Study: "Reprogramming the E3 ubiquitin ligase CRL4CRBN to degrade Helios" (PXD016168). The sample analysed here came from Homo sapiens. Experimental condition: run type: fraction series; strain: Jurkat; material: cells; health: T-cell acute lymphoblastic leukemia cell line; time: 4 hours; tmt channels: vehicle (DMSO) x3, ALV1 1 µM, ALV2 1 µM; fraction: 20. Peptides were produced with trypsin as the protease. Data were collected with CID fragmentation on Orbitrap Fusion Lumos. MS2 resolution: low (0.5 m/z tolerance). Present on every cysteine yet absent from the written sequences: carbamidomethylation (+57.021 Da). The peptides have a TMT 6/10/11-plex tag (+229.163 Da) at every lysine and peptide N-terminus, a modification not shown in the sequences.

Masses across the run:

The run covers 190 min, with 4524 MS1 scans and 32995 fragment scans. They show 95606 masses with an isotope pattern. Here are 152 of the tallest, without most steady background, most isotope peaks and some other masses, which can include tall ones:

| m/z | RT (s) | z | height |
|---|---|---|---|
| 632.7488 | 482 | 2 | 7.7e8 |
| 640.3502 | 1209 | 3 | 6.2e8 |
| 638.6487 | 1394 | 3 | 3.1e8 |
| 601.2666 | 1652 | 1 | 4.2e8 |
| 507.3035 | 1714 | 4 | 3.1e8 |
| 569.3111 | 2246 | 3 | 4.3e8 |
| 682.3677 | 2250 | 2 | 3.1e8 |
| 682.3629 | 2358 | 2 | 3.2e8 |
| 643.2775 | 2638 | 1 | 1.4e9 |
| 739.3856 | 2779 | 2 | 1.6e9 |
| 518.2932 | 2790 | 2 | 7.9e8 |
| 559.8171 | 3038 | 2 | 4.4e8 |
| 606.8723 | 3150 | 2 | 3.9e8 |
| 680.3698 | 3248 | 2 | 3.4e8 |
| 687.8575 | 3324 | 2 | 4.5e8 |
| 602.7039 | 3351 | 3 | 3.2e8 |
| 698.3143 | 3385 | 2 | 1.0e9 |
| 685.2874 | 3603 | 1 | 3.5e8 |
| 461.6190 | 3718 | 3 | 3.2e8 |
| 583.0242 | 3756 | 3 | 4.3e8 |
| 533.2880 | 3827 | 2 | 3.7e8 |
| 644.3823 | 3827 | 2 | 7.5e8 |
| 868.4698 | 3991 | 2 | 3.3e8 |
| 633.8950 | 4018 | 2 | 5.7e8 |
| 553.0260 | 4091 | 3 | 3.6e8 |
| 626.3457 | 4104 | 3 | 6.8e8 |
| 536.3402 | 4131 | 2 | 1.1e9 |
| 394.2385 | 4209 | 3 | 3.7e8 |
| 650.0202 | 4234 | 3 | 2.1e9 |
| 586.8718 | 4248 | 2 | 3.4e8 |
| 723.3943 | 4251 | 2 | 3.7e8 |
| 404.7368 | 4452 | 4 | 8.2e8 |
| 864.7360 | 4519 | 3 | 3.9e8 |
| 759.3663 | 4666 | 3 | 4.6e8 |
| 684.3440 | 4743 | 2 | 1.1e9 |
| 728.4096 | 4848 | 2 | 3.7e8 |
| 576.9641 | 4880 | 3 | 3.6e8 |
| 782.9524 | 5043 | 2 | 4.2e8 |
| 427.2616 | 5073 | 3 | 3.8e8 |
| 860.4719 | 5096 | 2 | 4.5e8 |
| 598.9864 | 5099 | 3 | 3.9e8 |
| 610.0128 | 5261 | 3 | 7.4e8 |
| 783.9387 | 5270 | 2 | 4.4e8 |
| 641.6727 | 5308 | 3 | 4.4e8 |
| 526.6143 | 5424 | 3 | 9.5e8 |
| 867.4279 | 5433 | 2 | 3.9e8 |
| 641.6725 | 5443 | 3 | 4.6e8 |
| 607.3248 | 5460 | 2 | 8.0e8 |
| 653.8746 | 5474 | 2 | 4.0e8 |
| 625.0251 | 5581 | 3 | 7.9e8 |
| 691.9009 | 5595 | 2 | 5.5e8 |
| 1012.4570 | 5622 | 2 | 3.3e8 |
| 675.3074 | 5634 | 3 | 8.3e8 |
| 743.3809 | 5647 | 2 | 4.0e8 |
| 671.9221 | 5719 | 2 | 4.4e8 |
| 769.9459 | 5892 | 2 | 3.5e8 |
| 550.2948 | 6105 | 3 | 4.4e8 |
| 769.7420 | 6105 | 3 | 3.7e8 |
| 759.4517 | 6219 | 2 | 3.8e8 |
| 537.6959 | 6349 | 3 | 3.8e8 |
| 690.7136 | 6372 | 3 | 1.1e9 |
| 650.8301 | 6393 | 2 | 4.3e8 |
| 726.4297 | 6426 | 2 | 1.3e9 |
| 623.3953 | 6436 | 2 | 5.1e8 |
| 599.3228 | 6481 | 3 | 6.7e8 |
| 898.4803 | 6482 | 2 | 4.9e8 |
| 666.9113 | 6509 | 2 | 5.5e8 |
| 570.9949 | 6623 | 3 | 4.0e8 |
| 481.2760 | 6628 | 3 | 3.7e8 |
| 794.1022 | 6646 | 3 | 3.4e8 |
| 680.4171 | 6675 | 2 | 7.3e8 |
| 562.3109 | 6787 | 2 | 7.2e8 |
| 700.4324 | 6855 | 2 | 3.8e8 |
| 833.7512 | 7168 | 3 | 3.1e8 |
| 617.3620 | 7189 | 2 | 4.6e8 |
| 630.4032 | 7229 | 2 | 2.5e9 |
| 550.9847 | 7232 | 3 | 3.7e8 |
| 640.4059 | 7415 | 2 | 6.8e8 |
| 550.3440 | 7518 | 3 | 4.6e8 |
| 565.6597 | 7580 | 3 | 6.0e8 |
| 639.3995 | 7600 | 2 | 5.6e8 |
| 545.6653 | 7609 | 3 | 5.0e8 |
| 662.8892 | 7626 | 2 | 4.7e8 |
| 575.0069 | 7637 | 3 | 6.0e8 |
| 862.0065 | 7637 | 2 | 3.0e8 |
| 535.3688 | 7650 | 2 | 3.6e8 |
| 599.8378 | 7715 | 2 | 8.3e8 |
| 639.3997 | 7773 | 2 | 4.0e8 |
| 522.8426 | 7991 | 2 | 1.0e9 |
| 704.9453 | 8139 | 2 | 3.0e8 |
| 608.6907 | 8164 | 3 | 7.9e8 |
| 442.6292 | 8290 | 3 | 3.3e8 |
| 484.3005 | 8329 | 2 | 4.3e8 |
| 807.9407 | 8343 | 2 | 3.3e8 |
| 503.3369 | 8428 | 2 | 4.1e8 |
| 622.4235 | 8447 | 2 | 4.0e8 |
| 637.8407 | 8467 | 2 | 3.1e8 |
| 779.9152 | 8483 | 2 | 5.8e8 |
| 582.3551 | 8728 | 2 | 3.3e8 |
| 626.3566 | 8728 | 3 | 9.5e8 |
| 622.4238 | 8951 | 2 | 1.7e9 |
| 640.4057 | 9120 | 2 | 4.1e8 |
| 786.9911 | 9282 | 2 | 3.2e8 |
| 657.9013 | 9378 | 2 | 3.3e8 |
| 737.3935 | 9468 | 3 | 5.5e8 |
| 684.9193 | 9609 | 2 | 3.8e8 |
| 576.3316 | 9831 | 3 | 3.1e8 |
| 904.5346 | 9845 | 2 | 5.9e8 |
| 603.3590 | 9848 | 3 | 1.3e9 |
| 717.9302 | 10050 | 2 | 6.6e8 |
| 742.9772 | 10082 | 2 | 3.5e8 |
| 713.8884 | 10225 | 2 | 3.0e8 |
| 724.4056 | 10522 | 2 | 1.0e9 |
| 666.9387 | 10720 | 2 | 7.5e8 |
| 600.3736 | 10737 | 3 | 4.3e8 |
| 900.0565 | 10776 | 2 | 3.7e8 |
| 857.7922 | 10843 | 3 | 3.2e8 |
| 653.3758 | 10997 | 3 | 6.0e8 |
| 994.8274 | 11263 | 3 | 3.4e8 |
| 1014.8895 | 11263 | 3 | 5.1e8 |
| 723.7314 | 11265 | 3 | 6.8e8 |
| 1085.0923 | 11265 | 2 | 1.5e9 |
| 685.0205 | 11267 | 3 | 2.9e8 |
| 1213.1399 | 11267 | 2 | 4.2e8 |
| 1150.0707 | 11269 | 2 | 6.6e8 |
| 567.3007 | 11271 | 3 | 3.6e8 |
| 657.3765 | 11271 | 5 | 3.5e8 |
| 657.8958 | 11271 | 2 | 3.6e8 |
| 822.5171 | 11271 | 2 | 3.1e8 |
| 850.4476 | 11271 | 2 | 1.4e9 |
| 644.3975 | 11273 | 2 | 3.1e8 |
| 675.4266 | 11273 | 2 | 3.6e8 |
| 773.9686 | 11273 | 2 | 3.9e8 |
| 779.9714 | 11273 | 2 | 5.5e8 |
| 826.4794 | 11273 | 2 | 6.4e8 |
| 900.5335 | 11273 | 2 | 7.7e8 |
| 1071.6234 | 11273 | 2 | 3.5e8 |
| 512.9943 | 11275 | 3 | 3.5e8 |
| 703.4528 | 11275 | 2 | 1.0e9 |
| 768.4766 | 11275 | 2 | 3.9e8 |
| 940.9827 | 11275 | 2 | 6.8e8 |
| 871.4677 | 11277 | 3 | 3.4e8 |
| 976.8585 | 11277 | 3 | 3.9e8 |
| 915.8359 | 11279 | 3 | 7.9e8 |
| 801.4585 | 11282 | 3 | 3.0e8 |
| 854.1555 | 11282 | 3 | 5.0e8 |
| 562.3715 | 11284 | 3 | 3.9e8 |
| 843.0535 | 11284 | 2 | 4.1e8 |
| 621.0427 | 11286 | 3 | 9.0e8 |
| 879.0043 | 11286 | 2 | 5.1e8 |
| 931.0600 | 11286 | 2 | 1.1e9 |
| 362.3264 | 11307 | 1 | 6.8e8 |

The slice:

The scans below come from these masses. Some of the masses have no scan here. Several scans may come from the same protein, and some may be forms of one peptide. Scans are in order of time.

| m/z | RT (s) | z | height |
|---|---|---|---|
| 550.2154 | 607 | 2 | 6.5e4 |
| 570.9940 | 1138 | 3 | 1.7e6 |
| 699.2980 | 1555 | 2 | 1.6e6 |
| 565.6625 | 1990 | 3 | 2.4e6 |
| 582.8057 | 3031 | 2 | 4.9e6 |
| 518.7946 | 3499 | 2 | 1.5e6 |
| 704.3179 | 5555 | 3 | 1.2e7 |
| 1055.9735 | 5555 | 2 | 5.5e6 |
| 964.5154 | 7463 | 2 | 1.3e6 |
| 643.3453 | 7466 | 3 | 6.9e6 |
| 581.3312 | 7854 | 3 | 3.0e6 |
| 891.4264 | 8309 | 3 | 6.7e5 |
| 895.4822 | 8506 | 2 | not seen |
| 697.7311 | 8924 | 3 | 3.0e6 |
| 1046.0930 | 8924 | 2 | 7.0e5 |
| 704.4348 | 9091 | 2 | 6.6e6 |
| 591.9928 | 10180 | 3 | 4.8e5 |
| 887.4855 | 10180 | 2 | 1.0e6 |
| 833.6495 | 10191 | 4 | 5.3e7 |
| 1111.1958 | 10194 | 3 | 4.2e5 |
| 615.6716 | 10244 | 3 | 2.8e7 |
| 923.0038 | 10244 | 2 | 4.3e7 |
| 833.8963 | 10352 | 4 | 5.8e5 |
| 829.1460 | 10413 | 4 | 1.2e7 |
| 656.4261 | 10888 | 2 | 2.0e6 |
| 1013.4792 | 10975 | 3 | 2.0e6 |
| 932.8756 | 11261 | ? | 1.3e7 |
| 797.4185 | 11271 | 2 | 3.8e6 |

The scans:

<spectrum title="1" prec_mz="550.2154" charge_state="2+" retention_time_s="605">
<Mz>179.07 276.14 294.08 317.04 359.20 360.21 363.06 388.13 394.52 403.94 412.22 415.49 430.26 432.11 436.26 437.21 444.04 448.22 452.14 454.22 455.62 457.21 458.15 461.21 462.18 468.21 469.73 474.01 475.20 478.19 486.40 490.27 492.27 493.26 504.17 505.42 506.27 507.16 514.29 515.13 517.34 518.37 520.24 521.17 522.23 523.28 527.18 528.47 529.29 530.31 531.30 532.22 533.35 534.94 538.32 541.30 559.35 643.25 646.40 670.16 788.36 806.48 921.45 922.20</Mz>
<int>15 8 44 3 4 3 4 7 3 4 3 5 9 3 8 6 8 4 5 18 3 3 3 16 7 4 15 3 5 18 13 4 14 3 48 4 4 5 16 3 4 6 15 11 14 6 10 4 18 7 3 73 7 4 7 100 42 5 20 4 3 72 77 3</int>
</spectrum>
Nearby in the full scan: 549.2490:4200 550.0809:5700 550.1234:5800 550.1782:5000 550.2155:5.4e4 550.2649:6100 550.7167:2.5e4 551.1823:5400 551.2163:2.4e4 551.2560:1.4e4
Leading candidate: EAESCDC
Confidence: very high
Ion assignments: 179.07 y1 | 276.14 y2-H2O | 294.08 y2 | 359.20 b1 | 412.22 b2-H2O | 430.26 b2 | 454.22 y3 | 559.35 b3 | 646.40 b4 | 670.16 y5 | 788.36 b5-H2O | 806.48 b5 | 921.45 b6

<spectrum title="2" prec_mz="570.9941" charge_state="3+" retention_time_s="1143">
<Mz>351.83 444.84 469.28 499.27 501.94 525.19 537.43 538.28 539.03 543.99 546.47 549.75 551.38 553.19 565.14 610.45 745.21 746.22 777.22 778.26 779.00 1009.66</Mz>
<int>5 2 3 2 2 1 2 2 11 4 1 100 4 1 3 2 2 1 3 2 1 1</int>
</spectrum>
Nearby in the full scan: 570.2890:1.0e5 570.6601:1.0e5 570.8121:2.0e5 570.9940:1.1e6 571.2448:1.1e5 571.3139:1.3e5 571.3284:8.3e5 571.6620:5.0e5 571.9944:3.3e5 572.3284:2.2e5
Leading candidate: KDGENVSM[Oxidation]K
Confidence: high
Ion assignments: 351.83 b2 2+ | 501.94 b5 2+ | 551.38 b6 2+ | 565.14 precursor-H2O 3+

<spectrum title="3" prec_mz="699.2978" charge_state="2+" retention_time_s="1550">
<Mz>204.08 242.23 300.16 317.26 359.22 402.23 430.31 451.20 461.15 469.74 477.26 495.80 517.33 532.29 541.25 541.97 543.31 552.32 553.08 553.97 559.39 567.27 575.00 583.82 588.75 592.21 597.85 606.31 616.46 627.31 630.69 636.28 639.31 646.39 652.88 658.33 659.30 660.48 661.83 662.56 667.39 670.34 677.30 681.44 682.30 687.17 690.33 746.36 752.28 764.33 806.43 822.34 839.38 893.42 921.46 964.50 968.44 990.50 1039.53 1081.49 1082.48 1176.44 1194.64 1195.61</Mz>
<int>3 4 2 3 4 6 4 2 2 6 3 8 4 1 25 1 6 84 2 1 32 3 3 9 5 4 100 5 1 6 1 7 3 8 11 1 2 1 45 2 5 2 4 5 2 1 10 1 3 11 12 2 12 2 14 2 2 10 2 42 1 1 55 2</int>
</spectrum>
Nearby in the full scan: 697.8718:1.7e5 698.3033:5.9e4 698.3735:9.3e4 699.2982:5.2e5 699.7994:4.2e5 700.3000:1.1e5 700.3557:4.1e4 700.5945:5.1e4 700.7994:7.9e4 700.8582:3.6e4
Against scan 1, the neutral mass is about 298.16 Da heavier. Recurring here: scan 1's b1, b2, b3, b4, b5 and b6. Moved by the same mass: scan 1's y1 to 477.26 (y4 here), y2 to 592.21 (y5 here), y3 to 752.28 (y6 here).
Leading candidate: EAESCDCLQG
Confidence: very high
Ion assignments: 204.08 y2 | 300.16 y3-NH3 | 317.26 y3 | 359.22 b1 | 402.23 a2 | 430.31 b2 | 477.26 y4 | 541.25 b3-H2O | 559.39 b3 | 592.21 y5 | 646.39 b4 | 690.33 precursor-H2O 2+ | 752.28 y6 | 806.43 b5 | 839.38 y7 | 921.46 b6 | 1081.49 b7 | 1082.48 b7 isotope | 1194.64 b8 | 1195.61 b8 isotope

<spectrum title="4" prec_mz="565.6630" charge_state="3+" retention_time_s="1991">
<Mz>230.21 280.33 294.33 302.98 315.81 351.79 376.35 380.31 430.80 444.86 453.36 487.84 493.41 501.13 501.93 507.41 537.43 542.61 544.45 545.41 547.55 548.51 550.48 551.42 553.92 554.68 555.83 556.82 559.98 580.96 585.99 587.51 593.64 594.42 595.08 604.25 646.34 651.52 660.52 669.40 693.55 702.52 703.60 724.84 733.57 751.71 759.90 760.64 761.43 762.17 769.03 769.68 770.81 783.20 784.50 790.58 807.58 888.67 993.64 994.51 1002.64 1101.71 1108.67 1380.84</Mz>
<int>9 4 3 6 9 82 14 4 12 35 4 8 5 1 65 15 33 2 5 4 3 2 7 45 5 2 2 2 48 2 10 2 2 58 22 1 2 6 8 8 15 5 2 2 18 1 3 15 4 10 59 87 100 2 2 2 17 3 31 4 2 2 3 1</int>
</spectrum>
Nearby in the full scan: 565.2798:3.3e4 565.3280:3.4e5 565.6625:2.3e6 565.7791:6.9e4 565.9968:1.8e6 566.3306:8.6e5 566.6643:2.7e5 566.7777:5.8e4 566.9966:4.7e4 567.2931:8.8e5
Compared with scan 2, this peptide measures about 15.99 Da lighter. The peaks in common include that scan's b2 2+, b5 2+ and b6 2+.
Leading candidate: KDGENVSMK
Confidence: very high
Ion assignments: 294.33 b1 2+ | 351.79 b2 2+ | 376.35 y1 | 380.31 b3 2+ | 444.86 b4 2+ | 501.93 b5 2+ | 507.41 y2 | 551.42 b6 2+ | 559.98 precursor-H2O 3+ | 585.99 b7-H2O 2+ | 587.51 b1 | 594.42 y3 | 595.08 b7 2+ | 651.52 b8-H2O 2+ | 660.52 b8 2+ | 693.55 y4 | 702.52 b2 | 703.60 b2 isotope | 807.58 y5 | 888.67 b4 | 993.64 y7 | 994.51 y7 isotope | 1002.64 b5 | 1101.71 b6 | 1108.67 y8

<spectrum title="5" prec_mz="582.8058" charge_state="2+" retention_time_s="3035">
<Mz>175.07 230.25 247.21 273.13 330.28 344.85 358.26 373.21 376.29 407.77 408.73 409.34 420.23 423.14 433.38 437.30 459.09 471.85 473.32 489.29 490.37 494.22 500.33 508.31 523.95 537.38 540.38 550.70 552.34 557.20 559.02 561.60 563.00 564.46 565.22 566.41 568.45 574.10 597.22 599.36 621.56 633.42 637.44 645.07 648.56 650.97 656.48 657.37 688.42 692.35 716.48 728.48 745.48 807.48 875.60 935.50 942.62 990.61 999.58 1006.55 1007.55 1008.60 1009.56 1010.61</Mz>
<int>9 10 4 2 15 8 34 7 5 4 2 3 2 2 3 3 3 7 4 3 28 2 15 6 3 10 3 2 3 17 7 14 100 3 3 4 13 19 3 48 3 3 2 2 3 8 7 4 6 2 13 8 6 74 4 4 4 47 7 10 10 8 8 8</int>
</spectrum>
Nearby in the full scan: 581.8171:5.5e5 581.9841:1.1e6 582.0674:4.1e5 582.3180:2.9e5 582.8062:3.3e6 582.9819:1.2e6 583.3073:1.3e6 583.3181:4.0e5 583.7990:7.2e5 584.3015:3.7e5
Leading candidate: QPICFDR
Confidence: high
Ion assignments: 175.07 y1 | 330.28 a1 | 358.26 b1 | 420.23 y3-NH3 | 540.38 a3 | 568.45 b3 | 574.10 precursor-H2O 2+ | 597.22 y4 | 692.35 y5-H2O | 728.48 b4 | 807.48 y6 | 875.60 b5 | 990.61 b6

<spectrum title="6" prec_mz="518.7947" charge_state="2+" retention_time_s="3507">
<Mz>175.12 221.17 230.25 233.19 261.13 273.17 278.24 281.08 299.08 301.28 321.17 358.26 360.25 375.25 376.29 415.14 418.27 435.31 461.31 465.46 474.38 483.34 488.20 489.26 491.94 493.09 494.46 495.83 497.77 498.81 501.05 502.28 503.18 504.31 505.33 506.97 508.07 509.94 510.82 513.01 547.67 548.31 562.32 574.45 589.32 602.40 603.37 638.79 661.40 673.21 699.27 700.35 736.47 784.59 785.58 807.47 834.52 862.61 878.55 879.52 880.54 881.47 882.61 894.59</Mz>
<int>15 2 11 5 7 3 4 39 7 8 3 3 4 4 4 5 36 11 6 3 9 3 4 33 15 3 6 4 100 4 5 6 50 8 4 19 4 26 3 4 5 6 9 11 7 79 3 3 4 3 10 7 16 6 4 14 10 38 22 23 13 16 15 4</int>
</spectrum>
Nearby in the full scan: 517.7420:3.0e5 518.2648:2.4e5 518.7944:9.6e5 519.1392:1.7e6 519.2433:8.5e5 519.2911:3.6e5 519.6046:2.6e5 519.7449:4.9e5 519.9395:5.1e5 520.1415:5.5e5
Leading candidate: AGMIPYR
Confidence: very high
Ion assignments: 175.12 y1 | 273.17 a1 | 301.28 b1 | 321.17 y2-NH3 | 358.26 b2 | 418.27 y3-NH3 | 435.31 y3 | 461.31 a3 | 489.26 b3 | 509.94 precursor-H2O 2+ | 548.31 y4 | 574.45 a4 | 602.40 b4 | 603.37 b4 isotope | 661.40 y5-H2O | 736.47 y6 | 834.52 a6 | 862.61 b6

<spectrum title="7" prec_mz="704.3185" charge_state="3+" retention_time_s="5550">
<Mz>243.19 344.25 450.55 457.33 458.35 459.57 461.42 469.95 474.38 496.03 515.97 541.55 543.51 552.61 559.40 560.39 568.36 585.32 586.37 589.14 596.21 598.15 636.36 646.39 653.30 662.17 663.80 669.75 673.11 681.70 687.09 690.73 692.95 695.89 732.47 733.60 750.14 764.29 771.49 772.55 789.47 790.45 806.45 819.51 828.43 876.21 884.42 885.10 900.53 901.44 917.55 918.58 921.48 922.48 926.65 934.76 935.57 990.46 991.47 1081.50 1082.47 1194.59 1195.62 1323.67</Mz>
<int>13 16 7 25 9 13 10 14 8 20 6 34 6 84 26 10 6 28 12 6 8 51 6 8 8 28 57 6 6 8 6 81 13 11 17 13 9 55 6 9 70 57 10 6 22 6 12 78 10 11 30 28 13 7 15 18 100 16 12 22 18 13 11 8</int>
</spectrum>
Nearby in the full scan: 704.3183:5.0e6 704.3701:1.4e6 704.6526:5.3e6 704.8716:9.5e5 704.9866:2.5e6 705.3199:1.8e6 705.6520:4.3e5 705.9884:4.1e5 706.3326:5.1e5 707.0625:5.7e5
Relative to scan 3, this peptide measures about 713.35 Da heavier. Recurring here: that scan's b3, b4, b5, b6, b7 and b8. Shifted by that mass: scan 3's y2 to 917.55 (y8 here).
Leading candidate: EAESCDCLQGFQLTHS
Confidence: very high
Ion assignments: 243.19 y2 | 344.25 y3 | 450.55 y8-H2O 2+ | 457.33 y4 | 458.35 y4 isotope | 459.57 y8 2+ | 461.42 b6 2+ | 515.97 y9 2+ | 559.40 b3 | 560.39 b3 isotope | 568.36 y5-NH3 | 585.32 y5 | 586.37 y5 isotope | 596.21 y10 2+ | 598.15 b8 2+ | 646.39 b4 | 662.17 b9 2+ | 690.73 b10 2+ | 732.47 y6 | 764.29 b11 2+ | 771.49 y7-H2O | 789.47 y7 | 806.45 b5 | 884.42 b13 2+ | 900.53 y8-NH3 | 917.55 y8 | 921.48 b6 | 922.48 b6 isotope | 1081.50 b7 | 1082.47 b7 isotope | 1194.59 b8 | 1195.62 b8 isotope

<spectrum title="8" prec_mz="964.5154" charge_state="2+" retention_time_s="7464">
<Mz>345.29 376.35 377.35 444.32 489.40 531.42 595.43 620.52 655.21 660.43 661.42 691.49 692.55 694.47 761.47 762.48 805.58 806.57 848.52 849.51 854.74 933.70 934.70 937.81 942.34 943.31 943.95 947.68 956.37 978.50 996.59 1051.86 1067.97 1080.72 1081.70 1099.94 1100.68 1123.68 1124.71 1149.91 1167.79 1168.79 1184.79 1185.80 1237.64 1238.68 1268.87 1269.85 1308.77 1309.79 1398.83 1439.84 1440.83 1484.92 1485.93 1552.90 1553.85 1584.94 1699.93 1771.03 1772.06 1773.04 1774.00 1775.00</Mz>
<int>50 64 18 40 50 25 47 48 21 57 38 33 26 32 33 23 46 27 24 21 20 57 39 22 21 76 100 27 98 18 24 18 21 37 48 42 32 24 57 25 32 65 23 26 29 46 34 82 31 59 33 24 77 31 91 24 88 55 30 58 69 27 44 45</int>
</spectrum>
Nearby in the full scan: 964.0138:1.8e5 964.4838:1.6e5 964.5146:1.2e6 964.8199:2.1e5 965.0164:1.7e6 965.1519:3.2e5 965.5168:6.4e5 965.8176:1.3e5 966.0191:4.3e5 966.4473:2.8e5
Leading candidate: DVSETSFQNAMLK
Confidence: very high
Ion assignments: 345.29 b1 | 376.35 y1 | 377.35 y1 isotope | 444.32 b2 | 489.40 y2 | 531.42 b3 | 620.52 y3 | 660.43 b4 | 691.49 y4 | 761.47 b5 | 805.58 y5 | 806.57 y5 isotope | 848.52 b6 | 933.70 y6 | 934.70 y6 isotope | 978.50 b7-NH3 | 1080.72 y7 | 1123.68 b8 | 1167.79 y8 | 1237.64 b9 | 1268.87 y9 | 1308.77 b10 | 1439.84 b11 | 1484.92 y11 | 1552.90 b12

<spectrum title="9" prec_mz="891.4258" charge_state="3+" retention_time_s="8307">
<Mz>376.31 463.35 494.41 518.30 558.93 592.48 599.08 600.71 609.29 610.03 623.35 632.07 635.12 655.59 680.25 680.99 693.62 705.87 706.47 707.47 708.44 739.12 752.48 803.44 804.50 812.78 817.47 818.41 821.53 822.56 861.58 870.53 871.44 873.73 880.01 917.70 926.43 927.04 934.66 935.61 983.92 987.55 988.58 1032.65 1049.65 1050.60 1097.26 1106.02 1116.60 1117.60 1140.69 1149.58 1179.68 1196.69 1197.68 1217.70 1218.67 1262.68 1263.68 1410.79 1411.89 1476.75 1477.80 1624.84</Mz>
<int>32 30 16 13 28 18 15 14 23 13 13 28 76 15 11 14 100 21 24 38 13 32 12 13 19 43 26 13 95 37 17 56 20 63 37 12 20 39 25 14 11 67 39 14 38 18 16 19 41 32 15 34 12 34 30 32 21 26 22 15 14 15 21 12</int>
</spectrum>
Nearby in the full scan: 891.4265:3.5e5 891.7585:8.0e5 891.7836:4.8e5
Leading candidate: CQPSDAVETCVFDLNDESK
Confidence: very high
Ion assignments: 376.31 y1 | 463.35 y2 | 518.30 b2 | 592.48 y3 | 599.08 y8 2+ | 609.29 b9 2+ | 707.47 y4 | 708.44 y4 isotope | 739.12 b11 2+ | 803.44 y5-H2O or b12-H2O 2+ | 804.50 y5-NH3 | 812.78 b12 2+ | 817.47 b5 | 818.41 b5 isotope | 821.53 y5 | 822.56 y5 isotope | 926.43 b14 2+ | 934.66 y6 | 935.61 y6 isotope | 983.92 b15 2+ | 987.55 b7 | 988.58 b7 isotope | 1049.65 y7 | 1050.60 y7 isotope | 1116.60 b8 | 1117.60 b8 isotope | 1179.68 y8-NH3 | 1196.69 y8 | 1197.68 y8 isotope | 1217.70 b9 | 1218.67 b9 isotope | 1476.75 b11

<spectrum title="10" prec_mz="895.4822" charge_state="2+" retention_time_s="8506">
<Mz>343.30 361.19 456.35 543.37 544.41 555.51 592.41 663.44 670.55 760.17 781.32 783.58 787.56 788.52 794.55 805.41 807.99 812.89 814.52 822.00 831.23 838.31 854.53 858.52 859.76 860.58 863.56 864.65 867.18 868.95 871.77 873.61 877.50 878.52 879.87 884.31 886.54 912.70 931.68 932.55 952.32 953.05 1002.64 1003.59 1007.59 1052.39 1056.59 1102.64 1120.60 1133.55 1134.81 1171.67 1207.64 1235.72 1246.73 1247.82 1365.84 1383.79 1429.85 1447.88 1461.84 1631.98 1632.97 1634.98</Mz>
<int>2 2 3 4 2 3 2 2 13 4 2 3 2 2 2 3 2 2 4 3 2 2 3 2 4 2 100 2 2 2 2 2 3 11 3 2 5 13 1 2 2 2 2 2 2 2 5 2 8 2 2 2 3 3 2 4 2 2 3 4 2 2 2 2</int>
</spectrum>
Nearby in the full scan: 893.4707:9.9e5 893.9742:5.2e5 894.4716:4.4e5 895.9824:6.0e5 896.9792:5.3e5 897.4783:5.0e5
Leading candidate: ILVDLEPGTM[Oxidation]DSVR
Confidence: very high
Ion assignments: 361.19 y3 | 456.35 b2 | 555.51 b3 | 670.55 b4 | 783.58 b5 | 878.52 y8 | 886.54 precursor-H2O 2+ | 912.70 b6 | 1102.64 y10-H2O | 1120.60 y10 | 1235.72 y11 | 1447.88 y13

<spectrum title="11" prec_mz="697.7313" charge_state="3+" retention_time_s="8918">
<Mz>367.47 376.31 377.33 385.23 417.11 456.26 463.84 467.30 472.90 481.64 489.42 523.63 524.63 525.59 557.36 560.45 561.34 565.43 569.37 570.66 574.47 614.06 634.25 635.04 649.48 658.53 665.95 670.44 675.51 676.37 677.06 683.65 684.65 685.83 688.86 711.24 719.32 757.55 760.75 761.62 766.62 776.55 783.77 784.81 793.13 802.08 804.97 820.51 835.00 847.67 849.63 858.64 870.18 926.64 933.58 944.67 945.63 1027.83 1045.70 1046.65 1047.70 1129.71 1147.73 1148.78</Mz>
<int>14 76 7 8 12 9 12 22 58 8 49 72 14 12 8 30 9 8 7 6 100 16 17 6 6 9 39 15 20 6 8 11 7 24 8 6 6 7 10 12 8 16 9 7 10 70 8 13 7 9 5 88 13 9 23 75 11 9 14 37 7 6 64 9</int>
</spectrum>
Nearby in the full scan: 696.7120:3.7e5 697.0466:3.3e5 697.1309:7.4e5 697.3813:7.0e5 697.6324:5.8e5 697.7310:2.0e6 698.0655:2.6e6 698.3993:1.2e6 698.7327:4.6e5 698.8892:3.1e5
Leading candidate: QM[Oxidation]TDVLLTPATDALK
Confidence: very high
Ion assignments: 376.31 y1 | 377.33 y1 isotope | 463.84 y7-H2O 2+ | 472.90 y7 2+ | 489.42 y2 | 523.63 y8 2+ | 560.45 y3 | 561.34 y3 isotope | 565.43 b8-H2O 2+ | 574.47 b8 2+ | 614.06 b9-H2O 2+ | 649.48 b10-H2O 2+ | 658.53 b10 2+ or y4-NH3 | 675.51 y4 | 676.37 y4 isotope | 677.06 y11-H2O 2+ | 757.55 b12-H2O 2+ | 766.62 b12 2+ | 776.55 y5 | 793.13 b13-H2O 2+ | 802.08 b13 2+ | 820.51 b5 | 847.67 y6 | 849.63 b14-H2O 2+ | 858.64 b14 2+ | 926.64 y7-H2O | 933.58 b6 | 944.67 y7 | 945.63 y7 isotope | 1045.70 y8 | 1046.65 b7 | 1047.70 b7 isotope | 1129.71 b8-H2O | 1147.73 b8 | 1148.78 b8 isotope

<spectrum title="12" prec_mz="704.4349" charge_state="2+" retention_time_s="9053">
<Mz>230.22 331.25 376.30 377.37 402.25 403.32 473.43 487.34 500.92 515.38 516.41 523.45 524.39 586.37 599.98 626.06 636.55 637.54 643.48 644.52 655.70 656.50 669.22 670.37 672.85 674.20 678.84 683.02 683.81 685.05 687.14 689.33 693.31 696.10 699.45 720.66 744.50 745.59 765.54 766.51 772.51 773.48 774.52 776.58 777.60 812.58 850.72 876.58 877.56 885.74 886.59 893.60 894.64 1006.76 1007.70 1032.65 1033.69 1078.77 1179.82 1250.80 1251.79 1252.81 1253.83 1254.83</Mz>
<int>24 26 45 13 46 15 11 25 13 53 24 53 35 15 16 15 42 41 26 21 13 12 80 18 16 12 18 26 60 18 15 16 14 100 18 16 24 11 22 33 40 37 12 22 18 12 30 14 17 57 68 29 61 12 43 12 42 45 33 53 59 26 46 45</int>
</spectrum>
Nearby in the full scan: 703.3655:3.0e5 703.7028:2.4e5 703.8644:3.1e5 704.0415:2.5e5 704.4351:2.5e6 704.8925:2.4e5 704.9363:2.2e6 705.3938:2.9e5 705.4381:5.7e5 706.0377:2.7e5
Leading candidate: TAIQELFK
Confidence: very high
Ion assignments: 331.25 b1 | 376.30 y1 | 377.37 y1 isotope | 402.25 b2 | 403.32 b2 isotope | 487.34 a3 | 515.38 b3 | 516.41 b3 isotope | 523.45 y2 | 636.55 y3 | 643.48 b4 | 744.50 a5 | 765.54 y4 | 772.51 b5 | 876.58 y5-NH3 | 893.60 y5 | 1006.76 y6 | 1032.65 b7

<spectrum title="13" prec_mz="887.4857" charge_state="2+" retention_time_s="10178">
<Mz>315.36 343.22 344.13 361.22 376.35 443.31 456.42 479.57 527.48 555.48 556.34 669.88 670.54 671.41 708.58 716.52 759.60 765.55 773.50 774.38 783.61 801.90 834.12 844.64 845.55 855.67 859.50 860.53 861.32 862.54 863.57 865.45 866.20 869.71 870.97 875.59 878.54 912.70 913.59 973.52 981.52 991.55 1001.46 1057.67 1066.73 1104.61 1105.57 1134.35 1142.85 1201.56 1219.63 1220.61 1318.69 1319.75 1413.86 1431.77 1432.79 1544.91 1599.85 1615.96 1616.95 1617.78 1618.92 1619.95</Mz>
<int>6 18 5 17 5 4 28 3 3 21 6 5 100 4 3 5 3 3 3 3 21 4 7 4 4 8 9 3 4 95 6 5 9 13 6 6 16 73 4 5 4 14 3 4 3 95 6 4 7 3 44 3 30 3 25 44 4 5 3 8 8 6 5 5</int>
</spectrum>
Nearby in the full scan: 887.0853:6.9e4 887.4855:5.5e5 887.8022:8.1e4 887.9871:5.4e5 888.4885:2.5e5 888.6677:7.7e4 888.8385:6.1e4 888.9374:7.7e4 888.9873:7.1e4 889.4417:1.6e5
Compared with scan 10, this peptide measures about 15.99 Da lighter. The peaks in common include that scan's b2, b3, b4, b5, b6 and y3. Moved by the same mass: that scan's y8 to 862.54, y10 to 1104.61, y11 to 1219.63, y13 to 1431.77.
Leading candidate: ILVDLEPGTMDSVR
Confidence: very high
Ion assignments: 315.36 a1 | 343.22 b1 or y3-H2O | 361.22 y3 | 456.42 b2 | 527.48 a3 | 555.48 b3 | 556.34 b3 isotope | 670.54 b4 | 671.41 b4 isotope | 716.52 y13 2+ | 783.61 b5 | 845.55 y8-NH3 | 862.54 y8 | 863.57 y8 isotope | 878.54 precursor-H2O 2+ | 912.70 b6 | 913.59 b6 isotope | 973.52 y9-H2O | 991.55 y9 | 1066.73 b8 | 1104.61 y10 | 1105.57 y10 isotope | 1201.56 y11-H2O | 1219.63 y11 | 1220.61 y11 isotope | 1318.69 y12 | 1319.75 y12 isotope | 1413.86 b11 | 1431.77 y13 | 1432.79 y13 isotope | 1599.85 b13

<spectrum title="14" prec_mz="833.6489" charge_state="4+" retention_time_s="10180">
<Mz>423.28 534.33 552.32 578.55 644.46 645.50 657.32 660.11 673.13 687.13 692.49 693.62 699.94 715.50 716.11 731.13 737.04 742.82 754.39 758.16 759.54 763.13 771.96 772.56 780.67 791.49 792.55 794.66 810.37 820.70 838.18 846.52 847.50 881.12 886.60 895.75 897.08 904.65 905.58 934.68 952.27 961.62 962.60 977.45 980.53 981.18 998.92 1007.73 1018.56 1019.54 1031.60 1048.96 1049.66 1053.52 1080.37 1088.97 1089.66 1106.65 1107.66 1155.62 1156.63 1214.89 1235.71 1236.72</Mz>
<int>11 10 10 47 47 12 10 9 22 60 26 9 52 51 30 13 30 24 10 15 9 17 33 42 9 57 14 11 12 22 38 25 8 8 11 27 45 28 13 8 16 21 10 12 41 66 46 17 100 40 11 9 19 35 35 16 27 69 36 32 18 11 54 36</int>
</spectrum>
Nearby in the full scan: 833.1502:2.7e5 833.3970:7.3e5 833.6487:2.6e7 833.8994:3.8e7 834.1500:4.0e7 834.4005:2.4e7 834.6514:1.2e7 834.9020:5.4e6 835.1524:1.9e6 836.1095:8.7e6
Leading candidate: FWEVISDEHGIDPTGTYHGDSDLQLDR
Confidence: very high
Ion assignments: 578.55 y10 2+ | 644.46 y5 | 645.50 y5 isotope | 660.11 y11 2+ | 687.13 b9 2+ | 692.49 b3 | 693.62 b3 isotope | 699.94 y19 3+ | 715.50 b10 2+ | 759.54 y6 | 771.96 b11 2+ | 791.49 b4 | 792.55 b4 isotope | 810.37 y22 3+ | 838.18 y15 2+ | 846.52 y7 | 847.50 y7 isotope | 881.12 y24 3+ | 886.60 b5-H2O or y16-H2O 2+ | 895.75 y16 2+ | 897.08 b22 3+ | 904.65 b5 | 905.58 b5 isotope | 952.27 y17 2+ | 961.62 y8 | 962.60 y8 isotope | 980.53 y18 2+ | 1007.73 b16 2+ | 1018.56 y9 | 1019.54 y9 isotope | 1048.96 y19 2+ | 1053.52 b26 3+ | 1088.97 b17 2+ | 1106.65 b7 | 1107.66 b7 isotope | 1155.62 y10 | 1156.63 y10 isotope | 1214.89 y22 2+ | 1235.71 b8 | 1236.72 b8 isotope

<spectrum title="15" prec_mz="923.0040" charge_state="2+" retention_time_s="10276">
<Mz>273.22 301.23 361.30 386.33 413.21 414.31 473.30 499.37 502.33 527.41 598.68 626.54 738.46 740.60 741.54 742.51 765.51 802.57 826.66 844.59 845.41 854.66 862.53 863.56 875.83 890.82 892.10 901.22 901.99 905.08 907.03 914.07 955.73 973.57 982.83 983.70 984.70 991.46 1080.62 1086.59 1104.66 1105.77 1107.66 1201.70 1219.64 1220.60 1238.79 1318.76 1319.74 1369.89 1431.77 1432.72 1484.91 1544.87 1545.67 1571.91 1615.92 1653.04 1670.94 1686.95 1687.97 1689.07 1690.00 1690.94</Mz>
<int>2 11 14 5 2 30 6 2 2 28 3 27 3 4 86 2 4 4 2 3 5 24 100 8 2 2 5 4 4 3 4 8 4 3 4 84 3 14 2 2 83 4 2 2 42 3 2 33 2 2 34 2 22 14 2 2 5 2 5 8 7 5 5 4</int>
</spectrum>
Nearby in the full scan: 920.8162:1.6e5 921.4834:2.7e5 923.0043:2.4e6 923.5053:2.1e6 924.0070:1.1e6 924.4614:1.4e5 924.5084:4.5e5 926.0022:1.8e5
Relative to scan 13, this peptide measures about 71.04 Da heavier. The peaks in common include that scan's y3, y8, y9, y10, y11, y12 and y13. Shifted by that mass: that scan's b2 to 527.41 (b3 here), b3 to 626.54 (b4 here), b4 to 741.54 (b5 here), b5 to 854.66 (b6 here), b6 to 983.70 (b7 here).
Leading candidate: AILVDLEPGTMDSVR
Confidence: very high
Ion assignments: 273.22 a1 | 301.23 b1 | 361.30 y3 | 386.33 a2 | 414.31 b2 | 499.37 a3 | 527.41 b3 | 626.54 b4 | 741.54 b5 | 742.51 b5 isotope | 765.51 y7 | 826.66 a6 | 844.59 y8-H2O | 845.41 y8-NH3 | 854.66 b6 | 862.53 y8 | 863.56 y8 isotope | 914.07 precursor-H2O 2+ | 955.73 a7 | 973.57 y9-H2O | 983.70 b7 | 984.70 b7 isotope | 991.46 y9 | 1080.62 b8 | 1086.59 y10-H2O | 1104.66 y10 | 1105.77 y10 isotope | 1201.70 y11-H2O | 1219.64 y11 | 1220.60 y11 isotope | 1238.79 b10 | 1318.76 y12 | 1319.74 y12 isotope | 1369.89 b11 | 1431.77 y13 | 1432.72 y13 isotope | 1484.91 b12 | 1544.87 y14 | 1545.67 y14 isotope | 1571.91 b13 | 1653.04 b14-H2O | 1670.94 b14

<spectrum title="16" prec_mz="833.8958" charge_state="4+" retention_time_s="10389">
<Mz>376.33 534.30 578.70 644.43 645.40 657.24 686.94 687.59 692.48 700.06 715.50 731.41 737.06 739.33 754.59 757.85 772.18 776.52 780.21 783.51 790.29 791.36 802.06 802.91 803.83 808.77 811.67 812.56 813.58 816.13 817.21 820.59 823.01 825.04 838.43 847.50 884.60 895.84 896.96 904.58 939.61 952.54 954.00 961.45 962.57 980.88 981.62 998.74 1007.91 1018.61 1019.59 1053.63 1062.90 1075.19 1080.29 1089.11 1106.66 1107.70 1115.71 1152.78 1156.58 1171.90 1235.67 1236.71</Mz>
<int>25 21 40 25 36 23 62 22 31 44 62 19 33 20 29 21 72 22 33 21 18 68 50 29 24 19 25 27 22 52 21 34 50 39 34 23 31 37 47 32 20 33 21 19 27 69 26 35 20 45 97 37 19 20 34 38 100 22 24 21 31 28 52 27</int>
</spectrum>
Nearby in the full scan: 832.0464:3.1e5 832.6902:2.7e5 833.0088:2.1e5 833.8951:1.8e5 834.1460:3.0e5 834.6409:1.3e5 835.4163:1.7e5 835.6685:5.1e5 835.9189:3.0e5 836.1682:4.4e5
Against scan 14, the neutral mass is about 0.99 Da heavier. The peaks in common include scan 14's b17 2+, b22 3+, b26 3+, y15 2+, y16 2+, y17 2+, y18 2+ and y19 3+.
Leading candidate: FWEVISDEHGIDPTGTYHGDSDLQ[Deamidated]LDR
Confidence: high
Ion assignments: 645.40 y5 | 686.94 b9 2+ | 692.48 b3 | 700.06 y19 3+ | 715.50 b10 2+ | 739.33 y13 2+ | 772.18 b11 2+ or b18 3+ | 790.29 y14 2+ | 791.36 b19 3+ or b4 | 838.43 y15 2+ | 847.50 y7 | 895.84 y16 2+ | 896.96 b22 3+ | 904.58 b5 | 952.54 y17 2+ | 962.57 y8 | 980.88 y18 2+ | 1007.91 b16 2+ | 1019.59 y9 | 1053.63 b26 3+ | 1089.11 b17 2+ | 1106.66 b7 | 1107.70 b7 isotope | 1156.58 y10 | 1171.90 y21 2+ | 1235.67 b8 | 1236.71 b8 isotope

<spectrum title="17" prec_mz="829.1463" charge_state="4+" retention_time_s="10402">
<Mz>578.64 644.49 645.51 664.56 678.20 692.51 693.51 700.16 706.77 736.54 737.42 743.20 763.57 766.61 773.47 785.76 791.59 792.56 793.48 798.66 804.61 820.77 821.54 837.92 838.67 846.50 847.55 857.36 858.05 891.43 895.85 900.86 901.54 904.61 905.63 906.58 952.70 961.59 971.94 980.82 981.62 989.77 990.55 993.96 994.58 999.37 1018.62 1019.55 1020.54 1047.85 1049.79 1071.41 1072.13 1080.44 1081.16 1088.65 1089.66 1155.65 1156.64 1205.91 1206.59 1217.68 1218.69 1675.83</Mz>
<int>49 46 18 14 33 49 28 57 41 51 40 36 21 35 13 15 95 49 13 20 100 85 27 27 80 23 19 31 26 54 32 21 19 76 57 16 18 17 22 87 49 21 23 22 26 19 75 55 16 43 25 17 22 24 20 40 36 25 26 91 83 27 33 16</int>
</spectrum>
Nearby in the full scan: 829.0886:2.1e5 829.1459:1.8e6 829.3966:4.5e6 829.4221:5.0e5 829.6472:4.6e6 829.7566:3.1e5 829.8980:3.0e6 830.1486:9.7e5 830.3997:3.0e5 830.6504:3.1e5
Leading candidate: FWEVISD[Dehydrated]EHGIDPTGTYHGDSDLQLDR
Confidence: low
Also possible: FWEVIS[Dehydrated]DEHGIDPTGTYHGDSDLQLDR - low; FWEVISDE[Dehydrated]HGIDPTGTYHGDSDLQLDR - very low
Too few site-determining ions to place the modification firmly.
Ion assignments for the leading candidate: 644.49 y5 | 645.51 y5 isotope | 664.56 a3 | 678.20 b9 2+ | 692.51 b3 | 693.51 b3 isotope | 700.16 y19 3+ | 773.47 b4-H2O | 791.59 b4 | 792.56 b4 isotope | 820.77 b12 2+ | 837.92 y15 2+ | 846.50 y7 | 895.85 y16 2+ | 904.61 b5 | 961.59 y8 | 980.82 y18 2+ | 989.77 b16-H2O 2+ | 1018.62 y9 | 1019.55 y9 isotope | 1071.41 b17-H2O 2+ | 1080.44 b17 2+ | 1088.65 b7 | 1155.65 y10 | 1205.91 y22 2+ | 1217.68 b8

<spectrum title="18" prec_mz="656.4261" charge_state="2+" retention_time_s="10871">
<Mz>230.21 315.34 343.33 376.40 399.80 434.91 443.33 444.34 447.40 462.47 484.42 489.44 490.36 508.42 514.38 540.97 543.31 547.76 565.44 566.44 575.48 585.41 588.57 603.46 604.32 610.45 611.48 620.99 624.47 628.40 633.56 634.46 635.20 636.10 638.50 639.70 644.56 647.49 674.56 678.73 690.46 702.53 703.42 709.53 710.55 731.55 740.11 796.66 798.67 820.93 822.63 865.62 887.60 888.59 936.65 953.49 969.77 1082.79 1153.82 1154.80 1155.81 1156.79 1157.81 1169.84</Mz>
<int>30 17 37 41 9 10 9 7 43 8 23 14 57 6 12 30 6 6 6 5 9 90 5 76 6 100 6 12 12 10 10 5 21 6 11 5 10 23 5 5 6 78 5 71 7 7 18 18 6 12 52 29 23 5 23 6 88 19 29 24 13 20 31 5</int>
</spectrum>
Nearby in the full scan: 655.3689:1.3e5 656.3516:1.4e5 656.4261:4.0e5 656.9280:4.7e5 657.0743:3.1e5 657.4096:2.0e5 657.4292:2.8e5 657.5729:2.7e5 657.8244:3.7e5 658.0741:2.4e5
Leading candidate: LFLVYAK
Confidence: very high
Ion assignments: 315.34 a1 | 343.33 b1 | 376.40 y1 | 447.40 y2 | 462.47 a2 | 490.36 b2 | 575.48 a3 | 585.41 b3-H2O | 603.46 b3 | 604.32 b3 isotope | 610.45 y3 | 611.48 y3 isotope | 647.49 precursor-H2O 2+ | 674.56 a4 | 702.53 b4 | 703.42 b4 isotope | 709.53 y4 | 710.55 y4 isotope | 822.63 y5 | 865.62 b5 | 936.65 b6 | 969.77 y6

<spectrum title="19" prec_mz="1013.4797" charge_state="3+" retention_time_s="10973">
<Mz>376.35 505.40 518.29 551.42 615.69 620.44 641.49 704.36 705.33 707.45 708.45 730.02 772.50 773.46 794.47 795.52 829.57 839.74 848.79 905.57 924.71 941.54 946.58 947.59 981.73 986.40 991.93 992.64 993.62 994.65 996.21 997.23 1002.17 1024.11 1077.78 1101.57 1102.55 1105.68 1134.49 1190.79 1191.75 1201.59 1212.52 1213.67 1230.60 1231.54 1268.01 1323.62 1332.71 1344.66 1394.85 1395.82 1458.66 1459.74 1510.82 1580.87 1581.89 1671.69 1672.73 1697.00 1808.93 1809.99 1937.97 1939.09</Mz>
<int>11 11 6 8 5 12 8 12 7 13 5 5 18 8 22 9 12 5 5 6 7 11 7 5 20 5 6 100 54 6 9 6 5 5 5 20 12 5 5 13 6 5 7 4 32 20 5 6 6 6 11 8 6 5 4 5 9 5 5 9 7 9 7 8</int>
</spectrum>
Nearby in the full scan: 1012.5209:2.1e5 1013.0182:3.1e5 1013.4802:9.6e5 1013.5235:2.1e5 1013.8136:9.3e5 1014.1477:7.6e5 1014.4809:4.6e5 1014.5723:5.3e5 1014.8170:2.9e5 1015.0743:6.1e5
Leading candidate: VLQAMGYPTGFDADIECM[Oxidation]SSDEK
Confidence: very high
Ion assignments: 376.35 y1 | 505.40 y2 | 551.42 y7 2+ | 620.44 y3 | 641.49 b4 | 707.45 y4 | 708.45 y4 isotope | 730.02 y10 2+ | 772.50 b5 | 773.46 b5 isotope | 794.47 y5 | 795.52 y5 isotope | 829.57 b6 | 848.79 b14 2+ | 941.54 y6 | 992.64 b7 | 993.62 b7 isotope | 1024.11 y16 2+ | 1101.57 y7 | 1102.55 y7 isotope | 1105.68 y17 2+ | 1190.79 b9 | 1191.75 b9 isotope | 1212.52 y8-H2O | 1230.60 y8 | 1231.54 y8 isotope | 1394.85 b11 | 1395.82 b11 isotope | 1458.66 y10 | 1459.74 y10 isotope | 1580.87 b13 | 1808.93 b15 | 1937.97 b16 | 1939.09 b16 isotope

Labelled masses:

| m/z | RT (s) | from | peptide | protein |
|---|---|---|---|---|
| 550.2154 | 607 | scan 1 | EAESCDC | TUBB (or a close relative) |
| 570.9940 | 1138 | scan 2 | KDGENVSM[Oxidation]K | STRBP |
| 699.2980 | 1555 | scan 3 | EAESCDCLQG | TUBB (or a close relative) |
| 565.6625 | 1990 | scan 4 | KDGENVSMK | STRBP |
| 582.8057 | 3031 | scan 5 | QPICFDR | CEP76 |
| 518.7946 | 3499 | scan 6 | AGMIPYR | NUP93 |
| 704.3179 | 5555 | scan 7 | EAESCDCLQGFQLTHS | TUBB (or a close relative) |
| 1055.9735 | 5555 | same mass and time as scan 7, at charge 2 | EAESCDCLQGFQLTHS | TUBB (or a close relative) |
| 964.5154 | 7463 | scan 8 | DVSETSFQNAMLK | LTN1 |
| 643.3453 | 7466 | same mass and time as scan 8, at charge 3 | DVSETSFQNAMLK | LTN1 |
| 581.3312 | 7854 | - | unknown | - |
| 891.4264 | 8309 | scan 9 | CQPSDAVETCVFDLNDESK | CEP76 |
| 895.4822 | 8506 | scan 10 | ILVDLEPGTM[Oxidation]DSVR | TUBB (or a close relative) |
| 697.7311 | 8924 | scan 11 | QM[Oxidation]TDVLLTPATDALK | NUP93 |
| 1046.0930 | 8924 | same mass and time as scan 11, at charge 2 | QM[Oxidation]TDVLLTPATDALK | NUP93 |
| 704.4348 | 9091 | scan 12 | TAIQELFK | TUBB (or a close relative) |
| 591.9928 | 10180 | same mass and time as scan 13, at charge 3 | ILVDLEPGTMDSVR | TUBB (or a close relative) |
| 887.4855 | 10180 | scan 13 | ILVDLEPGTMDSVR | TUBB (or a close relative) |
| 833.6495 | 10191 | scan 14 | FWEVISDEHGIDPTGTYHGDSDLQLDR | TUBB |
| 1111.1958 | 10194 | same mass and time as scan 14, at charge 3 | FWEVISDEHGIDPTGTYHGDSDLQLDR | TUBB |
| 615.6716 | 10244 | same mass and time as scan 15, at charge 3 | AILVDLEPGTMDSVR | TUBB (or a close relative) |
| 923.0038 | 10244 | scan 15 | AILVDLEPGTMDSVR | TUBB (or a close relative) |
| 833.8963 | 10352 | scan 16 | FWEVISDEHGIDPTGTYHGDSDLQ[Deamidated]LDR | TUBB |
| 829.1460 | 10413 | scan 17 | FWEVISD[Dehydrated]EHGIDPTGTYHGDSDLQLDR (site uncertain) | TUBB |
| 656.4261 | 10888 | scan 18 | LFLVYAK | CEP76 |
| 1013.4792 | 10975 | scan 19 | VLQAMGYPTGFDADIECM[Oxidation]SSDEK | STRBP |
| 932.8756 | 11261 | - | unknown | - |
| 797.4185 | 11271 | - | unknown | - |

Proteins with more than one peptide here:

- Scans 1, 3, 7, 10, 12, 13, 14, 15, 16 and 17: 7 peptides of Tubulin beta chain (TUBB, P07437). These scans cover residues 20-46, 63-77, 123-138 and 372-379 of its 444 residues. 6 of the peptides could also come from a close relative.
- Scans 2, 4 and 19: 2 peptides of Spermatid perinuclear RNA-binding protein (STRBP, Q96SI9). These scans cover residues 176-184 and 447-469 of its 672 residues.
- Scans 5, 9 and 18: 3 peptides of Centrosomal protein of 76 kDa (CEP76, Q8TAP6). These scans cover residues 86-92, 282-288 and 469-487 of its 659 residues.
- Scans 6 and 11: 2 peptides of Nuclear pore complex protein Nup93 (NUP93, Q8N1F7). These scans cover residues 229-243 and 796-802 of its 819 residues.